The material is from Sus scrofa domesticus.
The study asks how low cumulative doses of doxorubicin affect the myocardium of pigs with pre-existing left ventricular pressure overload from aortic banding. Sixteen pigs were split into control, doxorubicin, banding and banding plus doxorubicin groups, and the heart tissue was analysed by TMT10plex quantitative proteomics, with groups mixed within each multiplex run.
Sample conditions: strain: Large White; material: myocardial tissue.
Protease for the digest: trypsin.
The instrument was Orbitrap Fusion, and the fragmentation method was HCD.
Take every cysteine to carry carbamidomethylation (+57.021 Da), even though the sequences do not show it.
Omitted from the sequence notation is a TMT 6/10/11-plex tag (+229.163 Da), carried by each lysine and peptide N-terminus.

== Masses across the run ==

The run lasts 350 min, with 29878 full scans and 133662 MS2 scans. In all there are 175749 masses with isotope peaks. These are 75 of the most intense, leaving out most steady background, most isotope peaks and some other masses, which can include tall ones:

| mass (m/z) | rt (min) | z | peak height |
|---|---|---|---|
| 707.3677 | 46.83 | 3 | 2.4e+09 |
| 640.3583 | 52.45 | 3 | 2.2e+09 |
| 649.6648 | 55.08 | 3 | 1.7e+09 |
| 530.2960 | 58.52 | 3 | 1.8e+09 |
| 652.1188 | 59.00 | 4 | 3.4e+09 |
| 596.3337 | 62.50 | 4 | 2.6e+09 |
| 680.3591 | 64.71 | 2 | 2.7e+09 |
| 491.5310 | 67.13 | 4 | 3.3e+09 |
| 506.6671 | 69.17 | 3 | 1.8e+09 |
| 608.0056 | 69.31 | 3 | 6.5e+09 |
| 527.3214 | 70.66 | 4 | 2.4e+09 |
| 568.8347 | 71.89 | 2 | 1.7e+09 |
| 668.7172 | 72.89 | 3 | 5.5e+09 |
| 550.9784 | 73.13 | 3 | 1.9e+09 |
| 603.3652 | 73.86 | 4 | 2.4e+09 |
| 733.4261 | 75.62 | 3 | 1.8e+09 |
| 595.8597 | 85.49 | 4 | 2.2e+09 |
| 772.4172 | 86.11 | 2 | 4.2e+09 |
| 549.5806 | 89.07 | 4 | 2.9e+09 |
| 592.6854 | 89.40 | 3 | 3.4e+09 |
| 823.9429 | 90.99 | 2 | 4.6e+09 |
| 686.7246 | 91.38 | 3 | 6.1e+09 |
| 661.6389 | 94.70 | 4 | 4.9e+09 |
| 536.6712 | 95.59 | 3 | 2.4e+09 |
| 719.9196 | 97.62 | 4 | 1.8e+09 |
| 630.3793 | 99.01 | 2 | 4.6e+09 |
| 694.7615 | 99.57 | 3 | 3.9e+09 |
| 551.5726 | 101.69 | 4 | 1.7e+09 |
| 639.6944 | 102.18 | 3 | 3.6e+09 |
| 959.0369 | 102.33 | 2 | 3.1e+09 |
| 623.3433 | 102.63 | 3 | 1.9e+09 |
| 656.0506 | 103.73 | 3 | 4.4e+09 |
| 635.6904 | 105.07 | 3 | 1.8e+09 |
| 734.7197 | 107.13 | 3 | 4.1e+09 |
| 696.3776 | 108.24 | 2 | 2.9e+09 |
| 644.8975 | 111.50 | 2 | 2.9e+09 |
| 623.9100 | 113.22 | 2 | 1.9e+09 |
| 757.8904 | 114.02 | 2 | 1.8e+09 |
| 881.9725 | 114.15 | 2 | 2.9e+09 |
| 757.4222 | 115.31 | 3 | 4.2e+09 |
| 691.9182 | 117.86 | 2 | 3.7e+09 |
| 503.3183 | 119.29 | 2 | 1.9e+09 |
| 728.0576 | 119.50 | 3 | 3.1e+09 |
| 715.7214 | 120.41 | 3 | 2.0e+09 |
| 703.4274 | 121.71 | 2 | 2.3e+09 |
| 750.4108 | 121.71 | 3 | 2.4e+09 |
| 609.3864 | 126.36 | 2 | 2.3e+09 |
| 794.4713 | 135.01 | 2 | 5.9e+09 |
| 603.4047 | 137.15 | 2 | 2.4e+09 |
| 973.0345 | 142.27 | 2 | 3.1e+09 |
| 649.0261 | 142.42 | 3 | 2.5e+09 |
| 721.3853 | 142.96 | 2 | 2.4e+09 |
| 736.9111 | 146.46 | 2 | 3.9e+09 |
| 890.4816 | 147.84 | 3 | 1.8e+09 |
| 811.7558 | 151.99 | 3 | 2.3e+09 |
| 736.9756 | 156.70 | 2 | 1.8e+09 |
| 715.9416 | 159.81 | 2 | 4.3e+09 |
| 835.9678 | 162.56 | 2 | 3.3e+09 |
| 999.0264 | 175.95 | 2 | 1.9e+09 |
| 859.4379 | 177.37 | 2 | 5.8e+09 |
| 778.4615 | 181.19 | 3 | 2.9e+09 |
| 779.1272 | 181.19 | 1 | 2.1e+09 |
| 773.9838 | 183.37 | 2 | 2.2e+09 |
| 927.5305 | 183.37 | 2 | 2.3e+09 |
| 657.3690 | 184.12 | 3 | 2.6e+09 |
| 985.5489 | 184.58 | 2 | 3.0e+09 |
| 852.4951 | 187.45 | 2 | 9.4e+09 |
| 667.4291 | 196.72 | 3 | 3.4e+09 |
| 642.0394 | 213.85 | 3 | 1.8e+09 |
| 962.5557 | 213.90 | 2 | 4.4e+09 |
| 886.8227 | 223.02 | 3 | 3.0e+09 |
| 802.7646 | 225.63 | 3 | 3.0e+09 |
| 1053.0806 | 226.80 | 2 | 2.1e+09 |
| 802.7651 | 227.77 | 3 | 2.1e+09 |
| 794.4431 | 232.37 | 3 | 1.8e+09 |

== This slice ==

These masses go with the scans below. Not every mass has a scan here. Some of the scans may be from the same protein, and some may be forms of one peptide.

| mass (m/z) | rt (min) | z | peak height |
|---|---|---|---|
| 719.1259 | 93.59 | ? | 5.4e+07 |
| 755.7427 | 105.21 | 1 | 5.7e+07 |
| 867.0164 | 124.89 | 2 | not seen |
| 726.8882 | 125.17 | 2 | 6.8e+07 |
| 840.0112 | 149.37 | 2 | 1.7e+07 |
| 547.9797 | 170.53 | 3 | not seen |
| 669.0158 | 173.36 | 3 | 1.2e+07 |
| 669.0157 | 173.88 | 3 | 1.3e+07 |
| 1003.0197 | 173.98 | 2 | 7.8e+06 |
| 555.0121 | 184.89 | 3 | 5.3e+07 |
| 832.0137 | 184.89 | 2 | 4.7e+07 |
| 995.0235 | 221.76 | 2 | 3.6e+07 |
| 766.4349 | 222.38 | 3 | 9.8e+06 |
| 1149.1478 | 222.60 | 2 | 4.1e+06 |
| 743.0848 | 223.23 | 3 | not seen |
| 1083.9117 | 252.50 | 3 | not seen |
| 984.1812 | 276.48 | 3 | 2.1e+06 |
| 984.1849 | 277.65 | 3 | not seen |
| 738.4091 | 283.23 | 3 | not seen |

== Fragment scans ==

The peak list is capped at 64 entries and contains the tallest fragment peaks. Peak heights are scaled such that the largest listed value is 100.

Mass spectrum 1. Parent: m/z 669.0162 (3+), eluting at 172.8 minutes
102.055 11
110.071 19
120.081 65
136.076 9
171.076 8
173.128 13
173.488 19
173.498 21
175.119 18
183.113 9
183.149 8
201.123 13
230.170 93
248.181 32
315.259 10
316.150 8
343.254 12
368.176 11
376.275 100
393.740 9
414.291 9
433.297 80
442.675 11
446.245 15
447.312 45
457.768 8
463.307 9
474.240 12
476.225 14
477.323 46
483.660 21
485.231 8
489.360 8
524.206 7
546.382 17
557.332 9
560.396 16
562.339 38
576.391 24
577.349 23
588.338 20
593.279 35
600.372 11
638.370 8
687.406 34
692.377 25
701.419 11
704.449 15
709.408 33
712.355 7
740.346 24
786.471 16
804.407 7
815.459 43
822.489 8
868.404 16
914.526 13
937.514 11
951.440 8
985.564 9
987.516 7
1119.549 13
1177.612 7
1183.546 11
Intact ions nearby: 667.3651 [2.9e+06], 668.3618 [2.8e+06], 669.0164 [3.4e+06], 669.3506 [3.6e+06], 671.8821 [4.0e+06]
Plausible peptides: {"TDM[+15.9949]FQTVDLFEGK": "99%"}
Source protein: Transgelin (TAGLN, A0A8D0K2G7)
Fragment annotation:
102.055 11 E immonium
110.071 19 ?
120.081 65 F immonium
136.076 9 ?
171.076 8 ?
173.128 13 ?
173.488 19 ?
173.498 21 ?
175.119 18 ?
183.113 9 ?
183.149 8 ?
201.123 13 ?
230.170 93 cleaved tag
248.181 32 ?
315.259 10 ?
316.150 8 int TVD
343.254 12 ?
368.176 11 ?
376.275 100 y_1
393.740 9 ?
414.291 9 ?
433.297 80 y_2
442.675 11 ?
446.245 15 b_2
447.312 45 ?
457.768 8 ?
463.307 9 ?
474.240 12 ?
476.225 14 ?
477.323 46 ?
483.660 21 ?
485.231 8 ?
489.360 8 ?
524.206 7 ?
546.382 17 ?
557.332 9 ?
560.396 16 ?
562.339 38 y_3
576.391 24 ?
577.349 23 ?
588.338 20 ?
593.279 35 b_3
600.372 11 ?
638.370 8 ?
687.406 34 ?
692.377 25 y_4-NH3
701.419 11 ?
704.449 15 ?
709.408 33 y_4
712.355 7 a_4
740.346 24 b_4
786.471 16 ?
804.407 7 b_5-CH4SO
815.459 43 ?
822.489 8 y_5
868.404 16 b_5
914.526 13 ?
937.514 11 y_6
951.440 8 b_6-H2O
985.564 9 ?
987.516 7 ?
1119.549 13 b_8-CH4SO
1177.612 7 ?
1183.546 11 b_8

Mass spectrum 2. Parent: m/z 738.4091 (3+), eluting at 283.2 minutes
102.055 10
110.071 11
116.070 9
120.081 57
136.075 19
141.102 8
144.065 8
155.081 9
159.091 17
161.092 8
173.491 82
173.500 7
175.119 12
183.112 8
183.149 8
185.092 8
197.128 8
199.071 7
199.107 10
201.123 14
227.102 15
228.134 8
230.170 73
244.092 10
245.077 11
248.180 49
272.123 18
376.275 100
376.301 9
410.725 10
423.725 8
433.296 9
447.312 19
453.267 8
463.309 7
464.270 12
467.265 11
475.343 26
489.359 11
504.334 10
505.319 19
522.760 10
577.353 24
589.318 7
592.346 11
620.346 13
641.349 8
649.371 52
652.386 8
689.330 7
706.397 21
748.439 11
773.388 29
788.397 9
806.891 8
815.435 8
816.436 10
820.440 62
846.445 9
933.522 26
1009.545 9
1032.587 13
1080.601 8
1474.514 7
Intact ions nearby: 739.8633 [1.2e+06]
Plausible peptides: {"SFLENLVTAFNVGSEK": "99%"}
Source protein: Collagen alpha-1(XIV) chain (A0A480LFD9)
Fragment annotation:
102.055 10 E immonium
110.071 11 ?
116.070 9 ?
120.081 57 F immonium
136.075 19 ?
141.102 8 ?
144.065 8 ?
155.081 9 ?
159.091 17 ?
161.092 8 ?
173.491 82 ?
173.500 7 ?
175.119 12 ?
183.112 8 ?
183.149 8 ?
185.092 8 ?
197.128 8 ?
199.071 7 ?
199.107 10 ?
201.123 14 ?
227.102 15 ?
228.134 8 ?
230.170 73 cleaved tag
244.092 10 ?
245.077 11 ?
248.180 49 ?
272.123 18 ?
376.275 100 y_1
376.301 9 ?
410.725 10 ?
423.725 8 ?
433.296 9 ?
447.312 19 ?
453.267 8 ?
463.309 7 ?
464.270 12 b_2
467.265 11 ?
475.343 26 ?
489.359 11 ?
504.334 10 ?
505.319 19 y_2
522.760 10 ?
577.353 24 b_3
589.318 7 ?
592.346 11 y_3
620.346 13 ?
641.349 8 ?
649.371 52 y_4
652.386 8 ?
689.330 7 ?
706.397 21 b_4
748.439 11 y_5
773.388 29 ?
788.397 9 ?
806.891 8 ?
815.435 8 ?
816.436 10 ?
820.440 62 b_5
846.445 9 ?
933.522 26 b_6
1009.545 9 y_7
1032.587 13 b_7
1080.601 8 ?
1474.514 7 ?

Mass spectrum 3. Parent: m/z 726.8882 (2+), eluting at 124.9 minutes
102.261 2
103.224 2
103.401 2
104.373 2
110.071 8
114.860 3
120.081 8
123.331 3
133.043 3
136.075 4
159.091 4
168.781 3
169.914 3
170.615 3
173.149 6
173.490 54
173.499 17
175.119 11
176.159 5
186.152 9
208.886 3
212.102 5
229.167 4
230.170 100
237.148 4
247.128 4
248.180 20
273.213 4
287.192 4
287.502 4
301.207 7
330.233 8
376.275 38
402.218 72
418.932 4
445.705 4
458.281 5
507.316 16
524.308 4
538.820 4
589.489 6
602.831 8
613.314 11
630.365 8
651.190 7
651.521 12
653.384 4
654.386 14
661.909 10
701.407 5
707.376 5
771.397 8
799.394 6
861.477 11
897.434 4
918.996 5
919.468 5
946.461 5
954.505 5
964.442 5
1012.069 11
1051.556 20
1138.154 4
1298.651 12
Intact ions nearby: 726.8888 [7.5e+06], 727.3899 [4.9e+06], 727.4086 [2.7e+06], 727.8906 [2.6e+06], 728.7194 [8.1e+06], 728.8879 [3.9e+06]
Plausible peptides: {"GDPNWFMK": "99%"}
Source protein: Transgelin (TAGLN, A0A8D0K2G7)
Fragment annotation:
102.261 2 ?
103.224 2 ?
103.401 2 ?
104.373 2 ?
110.071 8 ?
114.860 3 ?
120.081 8 F immonium
123.331 3 ?
133.043 3 ?
136.075 4 ?
159.091 4 W immonium
168.781 3 ?
169.914 3 ?
170.615 3 ?
173.149 6 ?
173.490 54 ?
173.499 17 ?
175.119 11 ?
176.159 5 ?
186.152 9 ?
208.886 3 ?
212.102 5 ?
229.167 4 ?
230.170 100 cleaved tag
237.148 4 ?
247.128 4 ?
248.180 20 ?
273.213 4 ?
287.192 4 b_1
287.502 4 ?
301.207 7 ?
330.233 8 ?
376.275 38 y_1
402.218 72 b_2
418.932 4 ?
445.705 4 ?
458.281 5 ?
507.316 16 y_2
524.308 4 ?
538.820 4 ?
589.489 6 ?
602.831 8 ?
613.314 11 b_4
630.365 8 ?
651.190 7 ?
651.521 12 ?
653.384 4 ?
654.386 14 y_3
661.909 10 ?
701.407 5 ?
707.376 5 ?
771.397 8 a_5
799.394 6 b_5
861.477 11 ?
897.434 4 ?
918.996 5 ?
919.468 5 ?
946.461 5 b_6
954.505 5 y_5
964.442 5 ?
1012.069 11 ?
1051.556 20 y_6
1138.154 4 ?
1298.651 12 ?

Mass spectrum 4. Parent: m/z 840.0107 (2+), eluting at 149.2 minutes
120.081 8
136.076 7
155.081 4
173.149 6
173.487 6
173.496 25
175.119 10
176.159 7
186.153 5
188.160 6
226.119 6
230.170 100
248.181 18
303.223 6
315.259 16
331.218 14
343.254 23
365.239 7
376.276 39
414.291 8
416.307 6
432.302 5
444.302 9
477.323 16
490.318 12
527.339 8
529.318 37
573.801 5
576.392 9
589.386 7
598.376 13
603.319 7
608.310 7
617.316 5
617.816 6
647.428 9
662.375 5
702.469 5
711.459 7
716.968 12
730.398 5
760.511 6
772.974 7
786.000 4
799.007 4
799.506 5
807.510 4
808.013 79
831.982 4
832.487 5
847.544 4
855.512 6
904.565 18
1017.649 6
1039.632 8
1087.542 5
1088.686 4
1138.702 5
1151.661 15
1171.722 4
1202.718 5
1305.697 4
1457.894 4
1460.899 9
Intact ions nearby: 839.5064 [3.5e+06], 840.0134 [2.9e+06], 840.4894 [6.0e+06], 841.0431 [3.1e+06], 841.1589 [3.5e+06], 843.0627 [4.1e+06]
Plausible peptides: {"TLM[+15.9949]ALGSLAVTK": "99%"}
Source protein: Transgelin (TAGLN, A0A8D0K2G7)
Fragment annotation:
120.081 8 ?
136.076 7 ?
155.081 4 ?
173.149 6 ?
173.487 6 ?
173.496 25 ?
175.119 10 ?
176.159 7 ?
186.153 5 ?
188.160 6 ?
226.119 6 ?
230.170 100 cleaved tag
248.181 18 ?
303.223 6 a_1
315.259 16 ?
331.218 14 b_1
343.254 23 ?
365.239 7 ?
376.276 39 y_1
414.291 8 ?
416.307 6 a_2
432.302 5 ?
444.302 9 b_2
477.323 16 y_2
490.318 12 ?
527.339 8 b_3-CH4SO
529.318 37 ?
573.801 5 ?
576.392 9 y_3
589.386 7 ?
598.376 13 b_4-CH4SO
603.319 7 ?
608.310 7 ?
617.316 5 ?
617.816 6 ?
647.428 9 y_4
662.375 5 b_4
702.469 5 ?
711.459 7 b_5-CH4SO
716.968 12 ?
730.398 5 ?
760.511 6 y_5
772.974 7 ?
786.000 4 ?
799.007 4 ?
799.506 5 ?
807.510 4 ?
808.013 79 prec-CH4SO++
831.982 4 ?
832.487 5 b_6
847.544 4 y_6
855.512 6 b_7-CH4SO
904.565 18 y_7
1017.649 6 y_8
1039.632 8 b_9-CH4SO
1087.542 5 ?
1088.686 4 y_9
1138.702 5 b_10-CH4SO
1151.661 15 ?
1171.722 4 y_10-CH4SO
1202.718 5 ?
1305.697 4 ?
1457.894 4 ?
1460.899 9 ?

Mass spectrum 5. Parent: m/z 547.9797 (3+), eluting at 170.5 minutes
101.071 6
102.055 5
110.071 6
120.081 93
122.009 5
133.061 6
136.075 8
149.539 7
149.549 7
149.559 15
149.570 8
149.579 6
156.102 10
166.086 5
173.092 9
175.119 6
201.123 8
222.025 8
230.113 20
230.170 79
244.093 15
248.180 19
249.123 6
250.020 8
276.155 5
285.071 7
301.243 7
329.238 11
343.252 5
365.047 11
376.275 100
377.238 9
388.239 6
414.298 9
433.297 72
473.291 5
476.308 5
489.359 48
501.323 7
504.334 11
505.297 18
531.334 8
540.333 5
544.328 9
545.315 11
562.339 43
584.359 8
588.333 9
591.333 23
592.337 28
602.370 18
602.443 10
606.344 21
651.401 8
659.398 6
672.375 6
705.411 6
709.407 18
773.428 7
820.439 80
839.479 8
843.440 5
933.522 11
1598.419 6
Against scan 1, this peptide measures about 363.11 Da lighter. Recurring here: that scan's y_1, y_2, y_3 and y_4. Moved by the same mass: scan 1's b_4 to 377.24 (b_1 here), b_5 to 505.30 (b_2 here), b_8 to 820.44 (b_5 here).
Plausible peptides: {"FQTVDLFEGK": "99%"}
Source protein: Transgelin (TAGLN, A0A8D0K2G7)
Fragment annotation:
101.071 6 Q immonium
102.055 5 E immonium
110.071 6 ?
120.081 93 F immonium
122.009 5 ?
133.061 6 ?
136.075 8 ?
149.539 7 ?
149.549 7 ?
149.559 15 ?
149.570 8 ?
149.579 6 ?
156.102 10 ?
166.086 5 ?
173.092 9 ?
175.119 6 ?
201.123 8 int TV
222.025 8 ?
230.113 20 int QT
230.170 79 cleaved tag
244.093 15 ?
248.180 19 ?
249.123 6 ?
250.020 8 ?
276.155 5 ?
285.071 7 ?
301.243 7 ?
329.238 11 ?
343.252 5 ?
365.047 11 ?
376.275 100 y_1
377.238 9 b_1
388.239 6 ?
414.298 9 ?
433.297 72 y_2
473.291 5 ?
476.308 5 ?
489.359 48 ?
501.323 7 ?
504.334 11 ?
505.297 18 b_2
531.334 8 ?
540.333 5 ?
544.328 9 y_3-H2O
545.315 11 y_3-NH3
562.339 43 y_3
584.359 8 ?
588.333 9 b_3-H2O
591.333 23 ?
592.337 28 ?
602.370 18 ?
602.443 10 ?
606.344 21 b_3
651.401 8 ?
659.398 6 ?
672.375 6 ?
705.411 6 b_4
709.407 18 y_4
773.428 7 ?
820.439 80 b_5
839.479 8 ?
843.440 5 ?
933.522 11 b_6
1598.419 6 ?

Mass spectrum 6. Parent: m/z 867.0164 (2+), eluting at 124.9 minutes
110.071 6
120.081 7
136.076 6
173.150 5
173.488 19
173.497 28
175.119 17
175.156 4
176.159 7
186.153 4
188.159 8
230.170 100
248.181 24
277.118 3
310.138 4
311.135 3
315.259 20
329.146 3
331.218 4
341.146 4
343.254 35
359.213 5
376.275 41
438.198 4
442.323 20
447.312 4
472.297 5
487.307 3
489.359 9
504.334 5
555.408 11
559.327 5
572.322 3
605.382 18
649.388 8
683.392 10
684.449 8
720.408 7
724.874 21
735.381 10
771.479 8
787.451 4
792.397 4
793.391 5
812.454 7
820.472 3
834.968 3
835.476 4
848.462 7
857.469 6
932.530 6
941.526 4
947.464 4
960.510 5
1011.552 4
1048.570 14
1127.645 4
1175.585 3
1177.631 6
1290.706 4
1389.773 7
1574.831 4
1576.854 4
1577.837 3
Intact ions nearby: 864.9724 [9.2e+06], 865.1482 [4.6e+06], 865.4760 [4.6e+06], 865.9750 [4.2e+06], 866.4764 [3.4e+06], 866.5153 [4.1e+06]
Plausible peptides: {"IVIESLQDTQK selected as M+1": "99%"}
Source protein: Collagen alpha-1(XIV) chain (A0A480LFD9)
Fragment annotation:
110.071 6 ?
120.081 7 ?
136.076 6 ?
173.150 5 ?
173.488 19 ?
173.497 28 ?
175.119 17 ?
175.156 4 ?
176.159 7 ?
186.153 4 ?
188.159 8 ?
230.170 100 cleaved tag
248.181 24 ?
277.118 3 ?
310.138 4 ?
311.135 3 ?
315.259 20 a_1
329.146 3 ?
331.218 4 ?
341.146 4 ?
343.254 35 b_1
359.213 5 ?
376.275 41 y_1
438.198 4 ?
442.323 20 b_2
447.312 4 ?
472.297 5 ?
487.307 3 y_2-NH3
489.359 9 ?
504.334 5 y_2
555.408 11 b_3
559.327 5 ?
572.322 3 ?
605.382 18 y_3
649.388 8 ?
683.392 10 ?
684.449 8 b_4
720.408 7 y_4
724.874 21 ?
735.381 10 ?
771.479 8 b_5
787.451 4 ?
792.397 4 ?
793.391 5 ?
812.454 7 ?
820.472 3 ?
834.968 3 ?
835.476 4 ?
848.462 7 y_5
857.469 6 ?
932.530 6 ?
941.526 4 ?
947.464 4 ?
960.510 5 ?
1011.552 4 ?
1048.570 14 y_7
1127.645 4 b_8
1175.585 3 ?
1177.631 6 y_8
1290.706 4 y_9
1389.773 7 y_10
1574.831 4 ?
1576.854 4 ?
1577.837 3 ?

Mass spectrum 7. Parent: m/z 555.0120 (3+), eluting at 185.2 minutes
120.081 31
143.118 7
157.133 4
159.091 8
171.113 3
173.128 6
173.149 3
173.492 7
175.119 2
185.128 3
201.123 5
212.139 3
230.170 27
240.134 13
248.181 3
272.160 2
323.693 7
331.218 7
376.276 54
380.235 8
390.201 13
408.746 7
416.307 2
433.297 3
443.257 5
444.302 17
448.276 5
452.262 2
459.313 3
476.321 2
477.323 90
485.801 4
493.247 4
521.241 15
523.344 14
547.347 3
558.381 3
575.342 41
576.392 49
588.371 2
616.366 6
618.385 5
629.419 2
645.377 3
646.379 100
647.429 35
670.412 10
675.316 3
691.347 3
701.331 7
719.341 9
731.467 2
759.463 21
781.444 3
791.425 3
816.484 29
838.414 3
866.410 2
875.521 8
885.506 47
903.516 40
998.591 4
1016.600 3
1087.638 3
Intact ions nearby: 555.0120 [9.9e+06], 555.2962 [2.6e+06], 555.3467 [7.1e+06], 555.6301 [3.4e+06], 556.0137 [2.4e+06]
Relative to scan 4, this peptide measures about 15.99 Da lighter. Recurring here: that scan's b_1, b_2, y_1, y_2, y_3 and y_4. Shifted by that mass: scan 4's b_4 to 646.38, b_6 to 816.48.
Plausible peptides: {"TLMALGSLAVTK": "99%"}
Source protein: Transgelin (TAGLN, A0A8D0K2G7)
Fragment annotation:
120.081 31 ?
143.118 7 int LG-CO
157.133 4 int AL-CO
159.091 8 ?
171.113 3 int LG
173.128 6 int SL-CO
173.149 3 ?
173.492 7 ?
175.119 2 ?
185.128 3 int AL
201.123 5 int SL
212.139 3 ?
230.170 27 cleaved tag
240.134 13 ?
248.181 3 ?
272.160 2 int SLA
323.693 7 ?
331.218 7 b_1
376.276 54 y_1
380.235 8 ?
390.201 13 ?
408.746 7 ?
416.307 2 a_2
433.297 3 ?
443.257 5 ?
444.302 17 b_2
448.276 5 ?
452.262 2 ?
459.313 3 y_2-H2O
476.321 2 ?
477.323 90 y_2
485.801 4 ?
493.247 4 ?
521.241 15 ?
523.344 14 ?
547.347 3 a_3
558.381 3 y_3-H2O
575.342 41 b_3
576.392 49 y_3
588.371 2 ?
616.366 6 ?
618.385 5 a_4
629.419 2 y_4-H2O
645.377 3 ?
646.379 100 b_4
647.429 35 y_4
670.412 10 ?
675.316 3 ?
691.347 3 ?
701.331 7 ?
719.341 9 ?
731.467 2 a_5
759.463 21 b_5
781.444 3 ?
791.425 3 ?
816.484 29 b_6
838.414 3 ?
866.410 2 ?
875.521 8 a_7
885.506 47 b_7-H2O
903.516 40 b_7
998.591 4 b_8-H2O
1016.600 3 b_8
1087.638 3 b_9

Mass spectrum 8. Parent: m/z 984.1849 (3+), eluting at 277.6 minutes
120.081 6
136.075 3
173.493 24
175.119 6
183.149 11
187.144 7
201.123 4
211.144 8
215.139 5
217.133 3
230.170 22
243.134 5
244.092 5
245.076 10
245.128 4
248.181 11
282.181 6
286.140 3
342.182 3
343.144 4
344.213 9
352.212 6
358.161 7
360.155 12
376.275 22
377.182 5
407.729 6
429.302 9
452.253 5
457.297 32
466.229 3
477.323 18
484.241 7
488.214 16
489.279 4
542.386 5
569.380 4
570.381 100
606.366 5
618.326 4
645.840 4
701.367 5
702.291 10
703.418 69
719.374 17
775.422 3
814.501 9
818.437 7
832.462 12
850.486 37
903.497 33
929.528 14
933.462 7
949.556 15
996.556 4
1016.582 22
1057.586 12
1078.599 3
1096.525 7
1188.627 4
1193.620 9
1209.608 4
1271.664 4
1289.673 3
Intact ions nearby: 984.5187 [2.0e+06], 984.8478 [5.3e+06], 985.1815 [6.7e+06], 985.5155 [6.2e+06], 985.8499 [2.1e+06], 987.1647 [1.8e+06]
Plausible peptides: {"GTETTLALPIASDLELYDVTENSLR": "90%"}
Source protein: Collagen alpha-1(XIV) chain (A0A480LFD9)
Fragment annotation:
120.081 6 ?
136.075 3 Y immonium
173.493 24 ?
175.119 6 y_1
183.149 11 ?
187.144 7 ?
201.123 4 ?
211.144 8 ?
215.139 5 ?
217.133 3 ?
230.170 22 cleaved tag
243.134 5 ?
244.092 5 ?
245.076 10 ?
245.128 4 ?
248.181 11 ?
282.181 6 ?
286.140 3 ?
342.182 3 ?
343.144 4 ?
344.213 9 ?
352.212 6 ?
358.161 7 ?
360.155 12 ?
376.275 22 ?
377.182 5 ?
407.729 6 ?
429.302 9 ?
452.253 5 ?
457.297 32 ?
466.229 3 ?
477.323 18 ?
484.241 7 ?
488.214 16 ?
489.279 4 y_4
542.386 5 ?
569.380 4 ?
570.381 100 ?
606.366 5 ?
618.326 4 b_4
645.840 4 ?
701.367 5 b_5-H2O
702.291 10 ?
703.418 69 ?
719.374 17 b_5
775.422 3 ?
814.501 9 ?
818.437 7 y_7
832.462 12 b_6
850.486 37 ?
903.497 33 b_7
929.528 14 ?
933.462 7 y_8
949.556 15 ?
996.556 4 ?
1016.582 22 b_8
1057.586 12 ?
1078.599 3 ?
1096.525 7 y_9
1188.627 4 ?
1193.620 9 ?
1209.608 4 y_10
1271.664 4 ?
1289.673 3 ?
Apparently also in the isolation window: NIIPFDQMTIEDLNEVFPETK/3 at m/z 984.52, with 376.28 is y_1, 457.30 is b_2, 477.32 is y_2, 570.38 is b_3, 606.37 is y_3, 703.42 is y_4, 814.50 is b_5, 850.49 is y_5, 929.53 is b_6, 949.56 is y_6, 1057.59 is b_7, 1078.60 is y_7, 1188.63 is b_8, 1289.67 is b_9

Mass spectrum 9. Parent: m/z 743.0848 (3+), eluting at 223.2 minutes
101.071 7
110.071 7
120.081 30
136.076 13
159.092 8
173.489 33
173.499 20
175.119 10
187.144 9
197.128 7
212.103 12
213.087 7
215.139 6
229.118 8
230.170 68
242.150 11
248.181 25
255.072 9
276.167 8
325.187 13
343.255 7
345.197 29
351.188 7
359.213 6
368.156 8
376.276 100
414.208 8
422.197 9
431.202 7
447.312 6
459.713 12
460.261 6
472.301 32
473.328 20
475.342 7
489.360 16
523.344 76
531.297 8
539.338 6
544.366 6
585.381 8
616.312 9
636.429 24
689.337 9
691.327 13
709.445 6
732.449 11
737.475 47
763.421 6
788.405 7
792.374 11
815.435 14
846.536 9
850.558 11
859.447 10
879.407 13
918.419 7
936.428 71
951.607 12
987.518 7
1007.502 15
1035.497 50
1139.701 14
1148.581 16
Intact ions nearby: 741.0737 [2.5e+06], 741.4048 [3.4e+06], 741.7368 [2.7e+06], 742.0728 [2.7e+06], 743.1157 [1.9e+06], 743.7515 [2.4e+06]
Plausible peptides: {"ETACTSGVLQTLTLFK": "99%"}
Source protein: Aspartyl aminopeptidase (DNPEP, A0A8D2C657)
Fragment annotation:
101.071 7 Q immonium
110.071 7 ?
120.081 30 F immonium
136.076 13 ?
159.092 8 ?
173.489 33 ?
173.499 20 ?
175.119 10 ?
187.144 9 int TL-CO
197.128 7 int TL-H2O
212.103 12 ?
213.087 7 ?
215.139 6 int TL
229.118 8 ?
230.170 68 cleaved tag
242.150 11 int LQ
248.181 25 ?
255.072 9 ?
276.167 8 ?
325.187 13 ?
343.255 7 ?
345.197 29 ?
351.188 7 ?
359.213 6 b_1
368.156 8 ?
376.276 100 y_1
414.208 8 ?
422.197 9 ?
431.202 7 ?
447.312 6 ?
459.713 12 ?
460.261 6 b_2
472.301 32 ?
473.328 20 ?
475.342 7 ?
489.360 16 ?
523.344 76 y_2
531.297 8 b_3
539.338 6 ?
544.366 6 ?
585.381 8 ?
616.312 9 ?
636.429 24 y_3
689.337 9 ?
691.327 13 b_4
709.445 6 ?
732.449 11 ?
737.475 47 y_4
763.421 6 ?
788.405 7 ?
792.374 11 b_5
815.435 14 ?
846.536 9 ?
850.558 11 y_5
859.447 10 ?
879.407 13 b_6
918.419 7 b_7-H2O
936.428 71 b_7
951.607 12 y_6
987.518 7 ?
1007.502 15 a_8
1035.497 50 b_8
1139.701 14 ?
1148.581 16 b_9

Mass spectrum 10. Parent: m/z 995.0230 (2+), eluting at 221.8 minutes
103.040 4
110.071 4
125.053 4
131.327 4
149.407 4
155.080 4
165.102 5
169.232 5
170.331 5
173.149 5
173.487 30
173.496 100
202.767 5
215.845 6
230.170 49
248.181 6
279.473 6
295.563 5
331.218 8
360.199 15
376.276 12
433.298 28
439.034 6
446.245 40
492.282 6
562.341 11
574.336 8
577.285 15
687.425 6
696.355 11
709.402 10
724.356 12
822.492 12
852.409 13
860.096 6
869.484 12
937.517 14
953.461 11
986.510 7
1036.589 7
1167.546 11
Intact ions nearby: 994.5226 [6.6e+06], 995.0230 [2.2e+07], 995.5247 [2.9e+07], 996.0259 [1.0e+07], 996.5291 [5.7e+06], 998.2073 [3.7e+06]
Against scan 1, this peptide measures about 16.00 Da lighter. Shared peaks include scan 1's b_2, y_1, y_2, y_3, y_4, y_5 and y_6. Shifted by that mass: scan 1's b_3 to 577.29, b_4 to 724.36, b_5 to 852.41, b_8 to 1167.55.
Plausible peptides: {"TDMFQTVDLFEGK": "99%"}
Source protein: Transgelin (TAGLN, A0A8D0K2G7)
Fragment annotation:
103.040 4 ?
110.071 4 ?
125.053 4 ?
131.327 4 ?
149.407 4 ?
155.080 4 ?
165.102 5 ?
169.232 5 ?
170.331 5 ?
173.149 5 ?
173.487 30 ?
173.496 100 ?
202.767 5 ?
215.845 6 ?
230.170 49 cleaved tag
248.181 6 ?
279.473 6 ?
295.563 5 ?
331.218 8 b_1
360.199 15 ?
376.276 12 y_1
433.298 28 y_2
439.034 6 ?
446.245 40 b_2
492.282 6 ?
562.341 11 y_3
574.336 8 ?
577.285 15 b_3
687.425 6 ?
696.355 11 a_4
709.402 10 y_4
724.356 12 b_4
822.492 12 y_5
852.409 13 b_5
860.096 6 ?
869.484 12 ?
937.517 14 y_6
953.461 11 b_6
986.510 7 prec-NH3++
1036.589 7 y_7
1167.546 11 b_8
Apparently also in the isolation window: GSVTLMWDAPLLDGGAR/2 at m/z 994.52, with 360.20 is y_4, 574.34 is b_4, 687.43 is b_5, 869.48 is y_9

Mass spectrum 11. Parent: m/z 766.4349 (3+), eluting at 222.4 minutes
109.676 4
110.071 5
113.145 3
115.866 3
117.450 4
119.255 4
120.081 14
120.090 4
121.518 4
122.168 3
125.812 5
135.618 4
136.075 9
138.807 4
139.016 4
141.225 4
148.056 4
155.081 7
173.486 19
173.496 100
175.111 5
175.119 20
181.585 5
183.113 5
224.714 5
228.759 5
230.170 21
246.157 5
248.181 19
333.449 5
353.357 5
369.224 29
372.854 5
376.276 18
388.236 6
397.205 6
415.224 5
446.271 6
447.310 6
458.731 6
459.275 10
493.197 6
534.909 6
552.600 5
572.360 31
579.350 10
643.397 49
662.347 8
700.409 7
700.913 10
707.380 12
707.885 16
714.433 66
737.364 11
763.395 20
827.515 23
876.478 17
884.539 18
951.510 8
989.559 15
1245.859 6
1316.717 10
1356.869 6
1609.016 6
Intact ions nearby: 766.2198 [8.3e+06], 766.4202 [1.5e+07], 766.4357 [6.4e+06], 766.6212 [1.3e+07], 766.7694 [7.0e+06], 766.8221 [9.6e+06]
Plausible peptides: {"ASALAAIGPPTELLTSEVTAR": "99%"}
Source protein: Collagen alpha-1(XIV) chain (A0A480LFD9)
Fragment annotation:
109.676 4 ?
110.071 5 ?
113.145 3 ?
115.866 3 ?
117.450 4 ?
119.255 4 ?
120.081 14 ?
120.090 4 ?
121.518 4 ?
122.168 3 ?
125.812 5 ?
135.618 4 ?
136.075 9 ?
138.807 4 ?
139.016 4 ?
141.225 4 ?
148.056 4 ?
155.081 7 int GP
173.486 19 ?
173.496 100 ?
175.111 5 ?
175.119 20 y_1
181.585 5 ?
183.113 5 ?
224.714 5 ?
228.759 5 ?
230.170 21 cleaved tag
246.157 5 y_2
248.181 19 ?
333.449 5 ?
353.357 5 ?
369.224 29 ?
372.854 5 ?
376.276 18 ?
388.236 6 b_2
397.205 6 ?
415.224 5 ?
446.271 6 y_4
447.310 6 ?
458.731 6 ?
459.275 10 b_3
493.197 6 ?
534.909 6 ?
552.600 5 ?
572.360 31 b_4
579.350 10 ?
643.397 49 b_5
662.347 8 y_6
700.409 7 ?
700.913 10 ?
707.380 12 y_13++
707.885 16 y_13++ iso1
714.433 66 b_6
737.364 11 ?
763.395 20 y_7
827.515 23 b_7
876.478 17 y_8
884.539 18 b_8
951.510 8 ?
989.559 15 y_9
1245.859 6 ?
1316.717 10 y_12
1356.869 6 ?
1609.016 6 ?

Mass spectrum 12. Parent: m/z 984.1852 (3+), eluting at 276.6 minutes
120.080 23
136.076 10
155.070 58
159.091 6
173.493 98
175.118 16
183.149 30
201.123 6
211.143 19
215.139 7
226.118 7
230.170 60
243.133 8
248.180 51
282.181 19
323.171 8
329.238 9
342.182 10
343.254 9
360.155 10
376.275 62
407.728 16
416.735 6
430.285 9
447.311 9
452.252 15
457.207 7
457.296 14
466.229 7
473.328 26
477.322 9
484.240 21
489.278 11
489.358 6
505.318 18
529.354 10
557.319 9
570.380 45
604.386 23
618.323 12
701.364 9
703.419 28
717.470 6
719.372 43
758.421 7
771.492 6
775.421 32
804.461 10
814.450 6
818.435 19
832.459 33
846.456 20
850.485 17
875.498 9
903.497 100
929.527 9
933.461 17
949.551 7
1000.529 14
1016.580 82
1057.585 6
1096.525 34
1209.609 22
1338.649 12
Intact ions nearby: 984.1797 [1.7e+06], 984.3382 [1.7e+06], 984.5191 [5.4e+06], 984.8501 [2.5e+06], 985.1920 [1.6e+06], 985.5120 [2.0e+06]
Same precursor as scan 8. Recurring here: scan 8's b_7, b_8, y_1, y_4, y_7, y_8, y_9 and y_10.
Plausible peptides: {"GTETTLALPIASDLELYDVTENSLR": "95%"}
Source protein: Collagen alpha-1(XIV) chain (A0A480LFD9)
Fragment annotation:
120.080 23 ?
136.076 10 Y immonium
155.070 58 ?
159.091 6 ?
173.493 98 ?
175.118 16 y_1
183.149 30 ?
201.123 6 ?
211.143 19 ?
215.139 7 ?
226.118 7 ?
230.170 60 cleaved tag
243.133 8 ?
248.180 51 ?
282.181 19 int ALP
323.171 8 ?
329.238 9 ?
342.182 10 ?
343.254 9 ?
360.155 10 ?
376.275 62 ?
407.728 16 ?
416.735 6 ?
430.285 9 ?
447.311 9 ?
452.252 15 ?
457.207 7 ?
457.296 14 ?
466.229 7 ?
473.328 26 ?
477.322 9 ?
484.240 21 int PIASD
489.278 11 y_4
489.358 6 ?
505.318 18 ?
529.354 10 ?
557.319 9 ?
570.380 45 ?
604.386 23 ?
618.323 12 b_4
701.364 9 b_5-H2O
703.419 28 ?
717.470 6 ?
719.372 43 b_5
758.421 7 ?
771.492 6 ?
775.421 32 ?
804.461 10 a_6
814.450 6 b_6-H2O
818.435 19 y_7
832.459 33 b_6
846.456 20 ?
850.485 17 ?
875.498 9 a_7
903.497 100 b_7
929.527 9 ?
933.461 17 y_8
949.551 7 ?
1000.529 14 ?
1016.580 82 b_8
1057.585 6 ?
1096.525 34 y_9
1209.609 22 y_10
1338.649 12 y_11
Apparently also in the isolation window: NIIPFDQMTIEDLNEVFPETK/3 at m/z 984.52, with 376.28 is y_1, 457.30 is b_2, 477.32 is y_2, 570.38 is b_3, 703.42 is y_4, 850.49 is y_5, 929.53 is b_6, 949.55 is y_6, 1057.59 is b_7

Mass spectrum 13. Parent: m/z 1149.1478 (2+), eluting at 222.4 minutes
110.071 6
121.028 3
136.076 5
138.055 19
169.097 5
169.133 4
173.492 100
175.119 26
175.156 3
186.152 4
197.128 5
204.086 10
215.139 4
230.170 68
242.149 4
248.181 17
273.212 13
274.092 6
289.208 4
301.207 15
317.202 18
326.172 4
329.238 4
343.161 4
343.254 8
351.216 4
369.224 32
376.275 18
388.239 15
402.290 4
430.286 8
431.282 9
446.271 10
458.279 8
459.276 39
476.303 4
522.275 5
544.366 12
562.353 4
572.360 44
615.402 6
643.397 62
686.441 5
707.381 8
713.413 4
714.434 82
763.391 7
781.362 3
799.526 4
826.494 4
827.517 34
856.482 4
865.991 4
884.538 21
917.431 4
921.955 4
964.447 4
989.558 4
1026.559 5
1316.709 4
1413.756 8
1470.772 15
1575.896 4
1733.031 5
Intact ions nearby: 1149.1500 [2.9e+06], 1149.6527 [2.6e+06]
Same neutral mass as scan 11, in a different charge state and at about the same time. Shared peaks include that scan's b_7, b_8, y_1, y_4, y_7, y_9, y_12 and y_13++.
Plausible peptides: {"ASALAAIGPPTELLTSEVTAR": "99%"}
Source protein: Collagen alpha-1(XIV) chain (A0A480LFD9)
Fragment annotation:
110.071 6 ?
121.028 3 ?
136.076 5 ?
138.055 19 ?
169.097 5 ?
169.133 4 ?
173.492 100 ?
175.119 26 y_1
175.156 3 ?
186.152 4 ?
197.128 5 int LT-H2O
204.086 10 ?
215.139 4 int LT
230.170 68 cleaved tag
242.149 4 int AIG
248.181 17 ?
273.212 13 a_1
274.092 6 ?
289.208 4 ?
301.207 15 b_1
317.202 18 ?
326.172 4 ?
329.238 4 ?
343.161 4 ?
343.254 8 ?
351.216 4 ?
369.224 32 ?
376.275 18 ?
388.239 15 b_2
402.290 4 ?
430.286 8 ?
431.282 9 a_3
446.271 10 y_4
458.279 8 ?
459.276 39 b_3
476.303 4 ?
522.275 5 ?
544.366 12 a_4
562.353 4 ?
572.360 44 b_4
615.402 6 a_5
643.397 62 b_5
686.441 5 a_6
707.381 8 y_13++
713.413 4 ?
714.434 82 b_6
763.391 7 y_7
781.362 3 ?
799.526 4 a_7
826.494 4 ?
827.517 34 b_7
856.482 4 ?
865.991 4 ?
884.538 21 b_8
917.431 4 ?
921.955 4 ?
964.447 4 ?
989.558 4 y_9
1026.559 5 ?
1316.709 4 y_12
1413.756 8 y_13
1470.772 15 y_14
1575.896 4 ?
1733.031 5 ?

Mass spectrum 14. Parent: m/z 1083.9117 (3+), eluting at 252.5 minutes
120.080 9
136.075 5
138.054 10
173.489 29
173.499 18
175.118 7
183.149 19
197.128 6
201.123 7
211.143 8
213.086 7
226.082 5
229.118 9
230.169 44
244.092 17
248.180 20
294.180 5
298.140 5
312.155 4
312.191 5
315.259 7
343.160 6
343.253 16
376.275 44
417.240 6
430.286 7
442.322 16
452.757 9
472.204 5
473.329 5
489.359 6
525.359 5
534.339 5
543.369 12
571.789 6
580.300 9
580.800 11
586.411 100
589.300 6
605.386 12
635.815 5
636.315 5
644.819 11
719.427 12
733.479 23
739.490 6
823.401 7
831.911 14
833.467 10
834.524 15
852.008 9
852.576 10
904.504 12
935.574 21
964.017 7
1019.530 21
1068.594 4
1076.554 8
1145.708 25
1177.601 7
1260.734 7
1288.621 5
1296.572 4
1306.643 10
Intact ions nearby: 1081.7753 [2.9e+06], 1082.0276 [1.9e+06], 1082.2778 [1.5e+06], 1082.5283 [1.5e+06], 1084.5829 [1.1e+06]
Plausible peptides: {"IVYNNADGTEINEVEVDPITTFPLK": "99%"}
Source protein: Collagen alpha-1(XIV) chain (A0A480LFD9)
Fragment annotation:
120.080 9 F immonium
136.075 5 Y immonium
138.054 10 ?
173.489 29 ?
173.499 18 ?
175.118 7 ?
183.149 19 int PI-CO
197.128 6 ?
201.123 7 int EV-CO
211.143 8 int PI
213.086 7 int DP
226.082 5 int NE-H2O
229.118 9 int EV
230.169 44 cleaved tag
244.092 17 int NE
248.180 20 ?
294.180 5 int PIT-H2O
298.140 5 ?
312.155 4 int VDP
312.191 5 int PIT
315.259 7 a_1
343.160 6 int NEV
343.253 16 b_1
376.275 44 y_1
417.240 6 ?
430.286 7 ?
442.322 16 b_2
452.757 9 ?
472.204 5 int NEVE
473.329 5 ?
489.359 6 y_2
525.359 5 ?
534.339 5 ?
543.369 12 ?
571.789 6 ?
580.300 9 ?
580.800 11 ?
586.411 100 y_3
589.300 6 ?
605.386 12 b_3
635.815 5 ?
636.315 5 ?
644.819 11 ?
719.427 12 b_4
733.479 23 y_4
739.490 6 ?
823.401 7 ?
831.911 14 ?
833.467 10 b_5
834.524 15 y_5
852.008 9 ?
852.576 10 ?
904.504 12 b_6
935.574 21 y_6
964.017 7 ?
1019.530 21 b_7
1068.594 4 ?
1076.554 8 b_8
1145.708 25 y_8
1177.601 7 b_9
1260.734 7 y_9
1288.621 5 ?
1296.572 4 ?
1306.643 10 b_10

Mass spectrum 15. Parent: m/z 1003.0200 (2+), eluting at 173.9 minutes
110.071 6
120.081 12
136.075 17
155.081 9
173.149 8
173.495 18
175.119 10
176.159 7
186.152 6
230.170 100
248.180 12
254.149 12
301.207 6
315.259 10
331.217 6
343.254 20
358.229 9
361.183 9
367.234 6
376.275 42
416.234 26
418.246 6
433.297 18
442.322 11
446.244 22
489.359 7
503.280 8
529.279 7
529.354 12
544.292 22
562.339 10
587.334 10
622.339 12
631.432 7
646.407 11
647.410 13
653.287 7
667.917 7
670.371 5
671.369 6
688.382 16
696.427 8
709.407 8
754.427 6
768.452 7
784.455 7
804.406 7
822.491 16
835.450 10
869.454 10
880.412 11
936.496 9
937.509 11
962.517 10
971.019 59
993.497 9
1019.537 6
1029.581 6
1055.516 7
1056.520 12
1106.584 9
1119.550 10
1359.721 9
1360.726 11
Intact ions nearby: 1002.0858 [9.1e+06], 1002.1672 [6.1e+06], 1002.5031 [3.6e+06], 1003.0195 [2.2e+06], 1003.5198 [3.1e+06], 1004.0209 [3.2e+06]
The same neutral mass as scan 1, in a different charge state. Recurring here: scan 1's b_2, y_1, y_2, y_3, y_4 and y_5.
Plausible peptides: {"TDM[+15.9949]FQTVDLFEGK": "99%"}
Source protein: Transgelin (TAGLN, A0A8D0K2G7)
Fragment annotation:
110.071 6 ?
120.081 12 F immonium
136.075 17 ?
155.081 9 ?
173.149 8 ?
173.495 18 ?
175.119 10 ?
176.159 7 ?
186.152 6 ?
230.170 100 cleaved tag
248.180 12 ?
254.149 12 ?
301.207 6 ?
315.259 10 ?
331.217 6 b_1
343.254 20 ?
358.229 9 ?
361.183 9 ?
367.234 6 ?
376.275 42 y_1
416.234 26 ?
418.246 6 a_2
433.297 18 y_2
442.322 11 ?
446.244 22 b_2
489.359 7 ?
503.280 8 ?
529.279 7 b_3-CH4SO
529.354 12 ?
544.292 22 ?
562.339 10 y_3
587.334 10 ?
622.339 12 ?
631.432 7 ?
646.407 11 ?
647.410 13 ?
653.287 7 ?
667.917 7 ?
670.371 5 ?
671.369 6 ?
688.382 16 ?
696.427 8 ?
709.407 8 y_4
754.427 6 ?
768.452 7 ?
784.455 7 ?
804.406 7 b_5-CH4SO
822.491 16 y_5
835.450 10 ?
869.454 10 ?
880.412 11 ?
936.496 9 ?
937.509 11 ?
962.517 10 ?
971.019 59 prec-CH4SO++
993.497 9 ?
1019.537 6 ?
1029.581 6 ?
1055.516 7 ?
1056.520 12 ?
1106.584 9 ?
1119.550 10 b_8-CH4SO
1359.721 9 ?
1360.726 11 ?

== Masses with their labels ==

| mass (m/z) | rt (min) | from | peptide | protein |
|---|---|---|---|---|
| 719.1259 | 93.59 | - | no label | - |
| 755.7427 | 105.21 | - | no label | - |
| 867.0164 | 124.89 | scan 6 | IVIESLQDTQK selected as M+1 | Collagen alpha-1(XIV) chain (A0A480LFD9) |
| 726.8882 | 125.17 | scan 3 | GDPNWFMK | TAGLN |
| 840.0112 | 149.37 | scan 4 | TLM[+15.9949]ALGSLAVTK | TAGLN |
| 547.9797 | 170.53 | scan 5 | FQTVDLFEGK | TAGLN |
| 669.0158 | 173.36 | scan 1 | TDM[+15.9949]FQTVDLFEGK | TAGLN |
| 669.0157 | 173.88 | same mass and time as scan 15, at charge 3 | TDM[+15.9949]FQTVDLFEGK | TAGLN |
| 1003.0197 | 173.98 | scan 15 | TDM[+15.9949]FQTVDLFEGK | TAGLN |
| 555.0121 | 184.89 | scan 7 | TLMALGSLAVTK | TAGLN |
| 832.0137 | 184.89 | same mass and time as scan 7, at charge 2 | TLMALGSLAVTK | TAGLN |
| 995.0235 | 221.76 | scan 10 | TDMFQTVDLFEGK | TAGLN |
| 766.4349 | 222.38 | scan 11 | ASALAAIGPPTELLTSEVTAR | Collagen alpha-1(XIV) chain (A0A480LFD9) |
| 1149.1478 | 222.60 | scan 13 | ASALAAIGPPTELLTSEVTAR | Collagen alpha-1(XIV) chain (A0A480LFD9) |
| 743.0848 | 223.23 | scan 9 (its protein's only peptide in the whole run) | ETACTSGVLQTLTLFK | DNPEP (rests on one peptide) |
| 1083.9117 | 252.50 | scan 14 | IVYNNADGTEINEVEVDPITTFPLK | Collagen alpha-1(XIV) chain (A0A480LFD9) |
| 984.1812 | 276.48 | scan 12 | GTETTLALPIASDLELYDVTENSLR | Collagen alpha-1(XIV) chain (A0A480LFD9) |
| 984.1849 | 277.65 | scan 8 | GTETTLALPIASDLELYDVTENSLR | Collagen alpha-1(XIV) chain (A0A480LFD9) |
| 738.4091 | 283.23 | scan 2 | SFLENLVTAFNVGSEK | Collagen alpha-1(XIV) chain (A0A480LFD9) |

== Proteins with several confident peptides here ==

- Scans 1, 3, 4, 5, 7, 10 and 15: 4 peptides of Transgelin (TAGLN, A0A8D0K2G7). These scans cover residues 147-159, 167-178 and 185-192 of its 239 residues.
- Scans 2, 6, 8, 11, 12, 13 and 14: 5 peptides of Collagen alpha-1(XIV) chain (A0A480LFD9). These scans cover residues 198-213, 366-386, 455-479, 586-610 and 969-979 of its 1799 residues.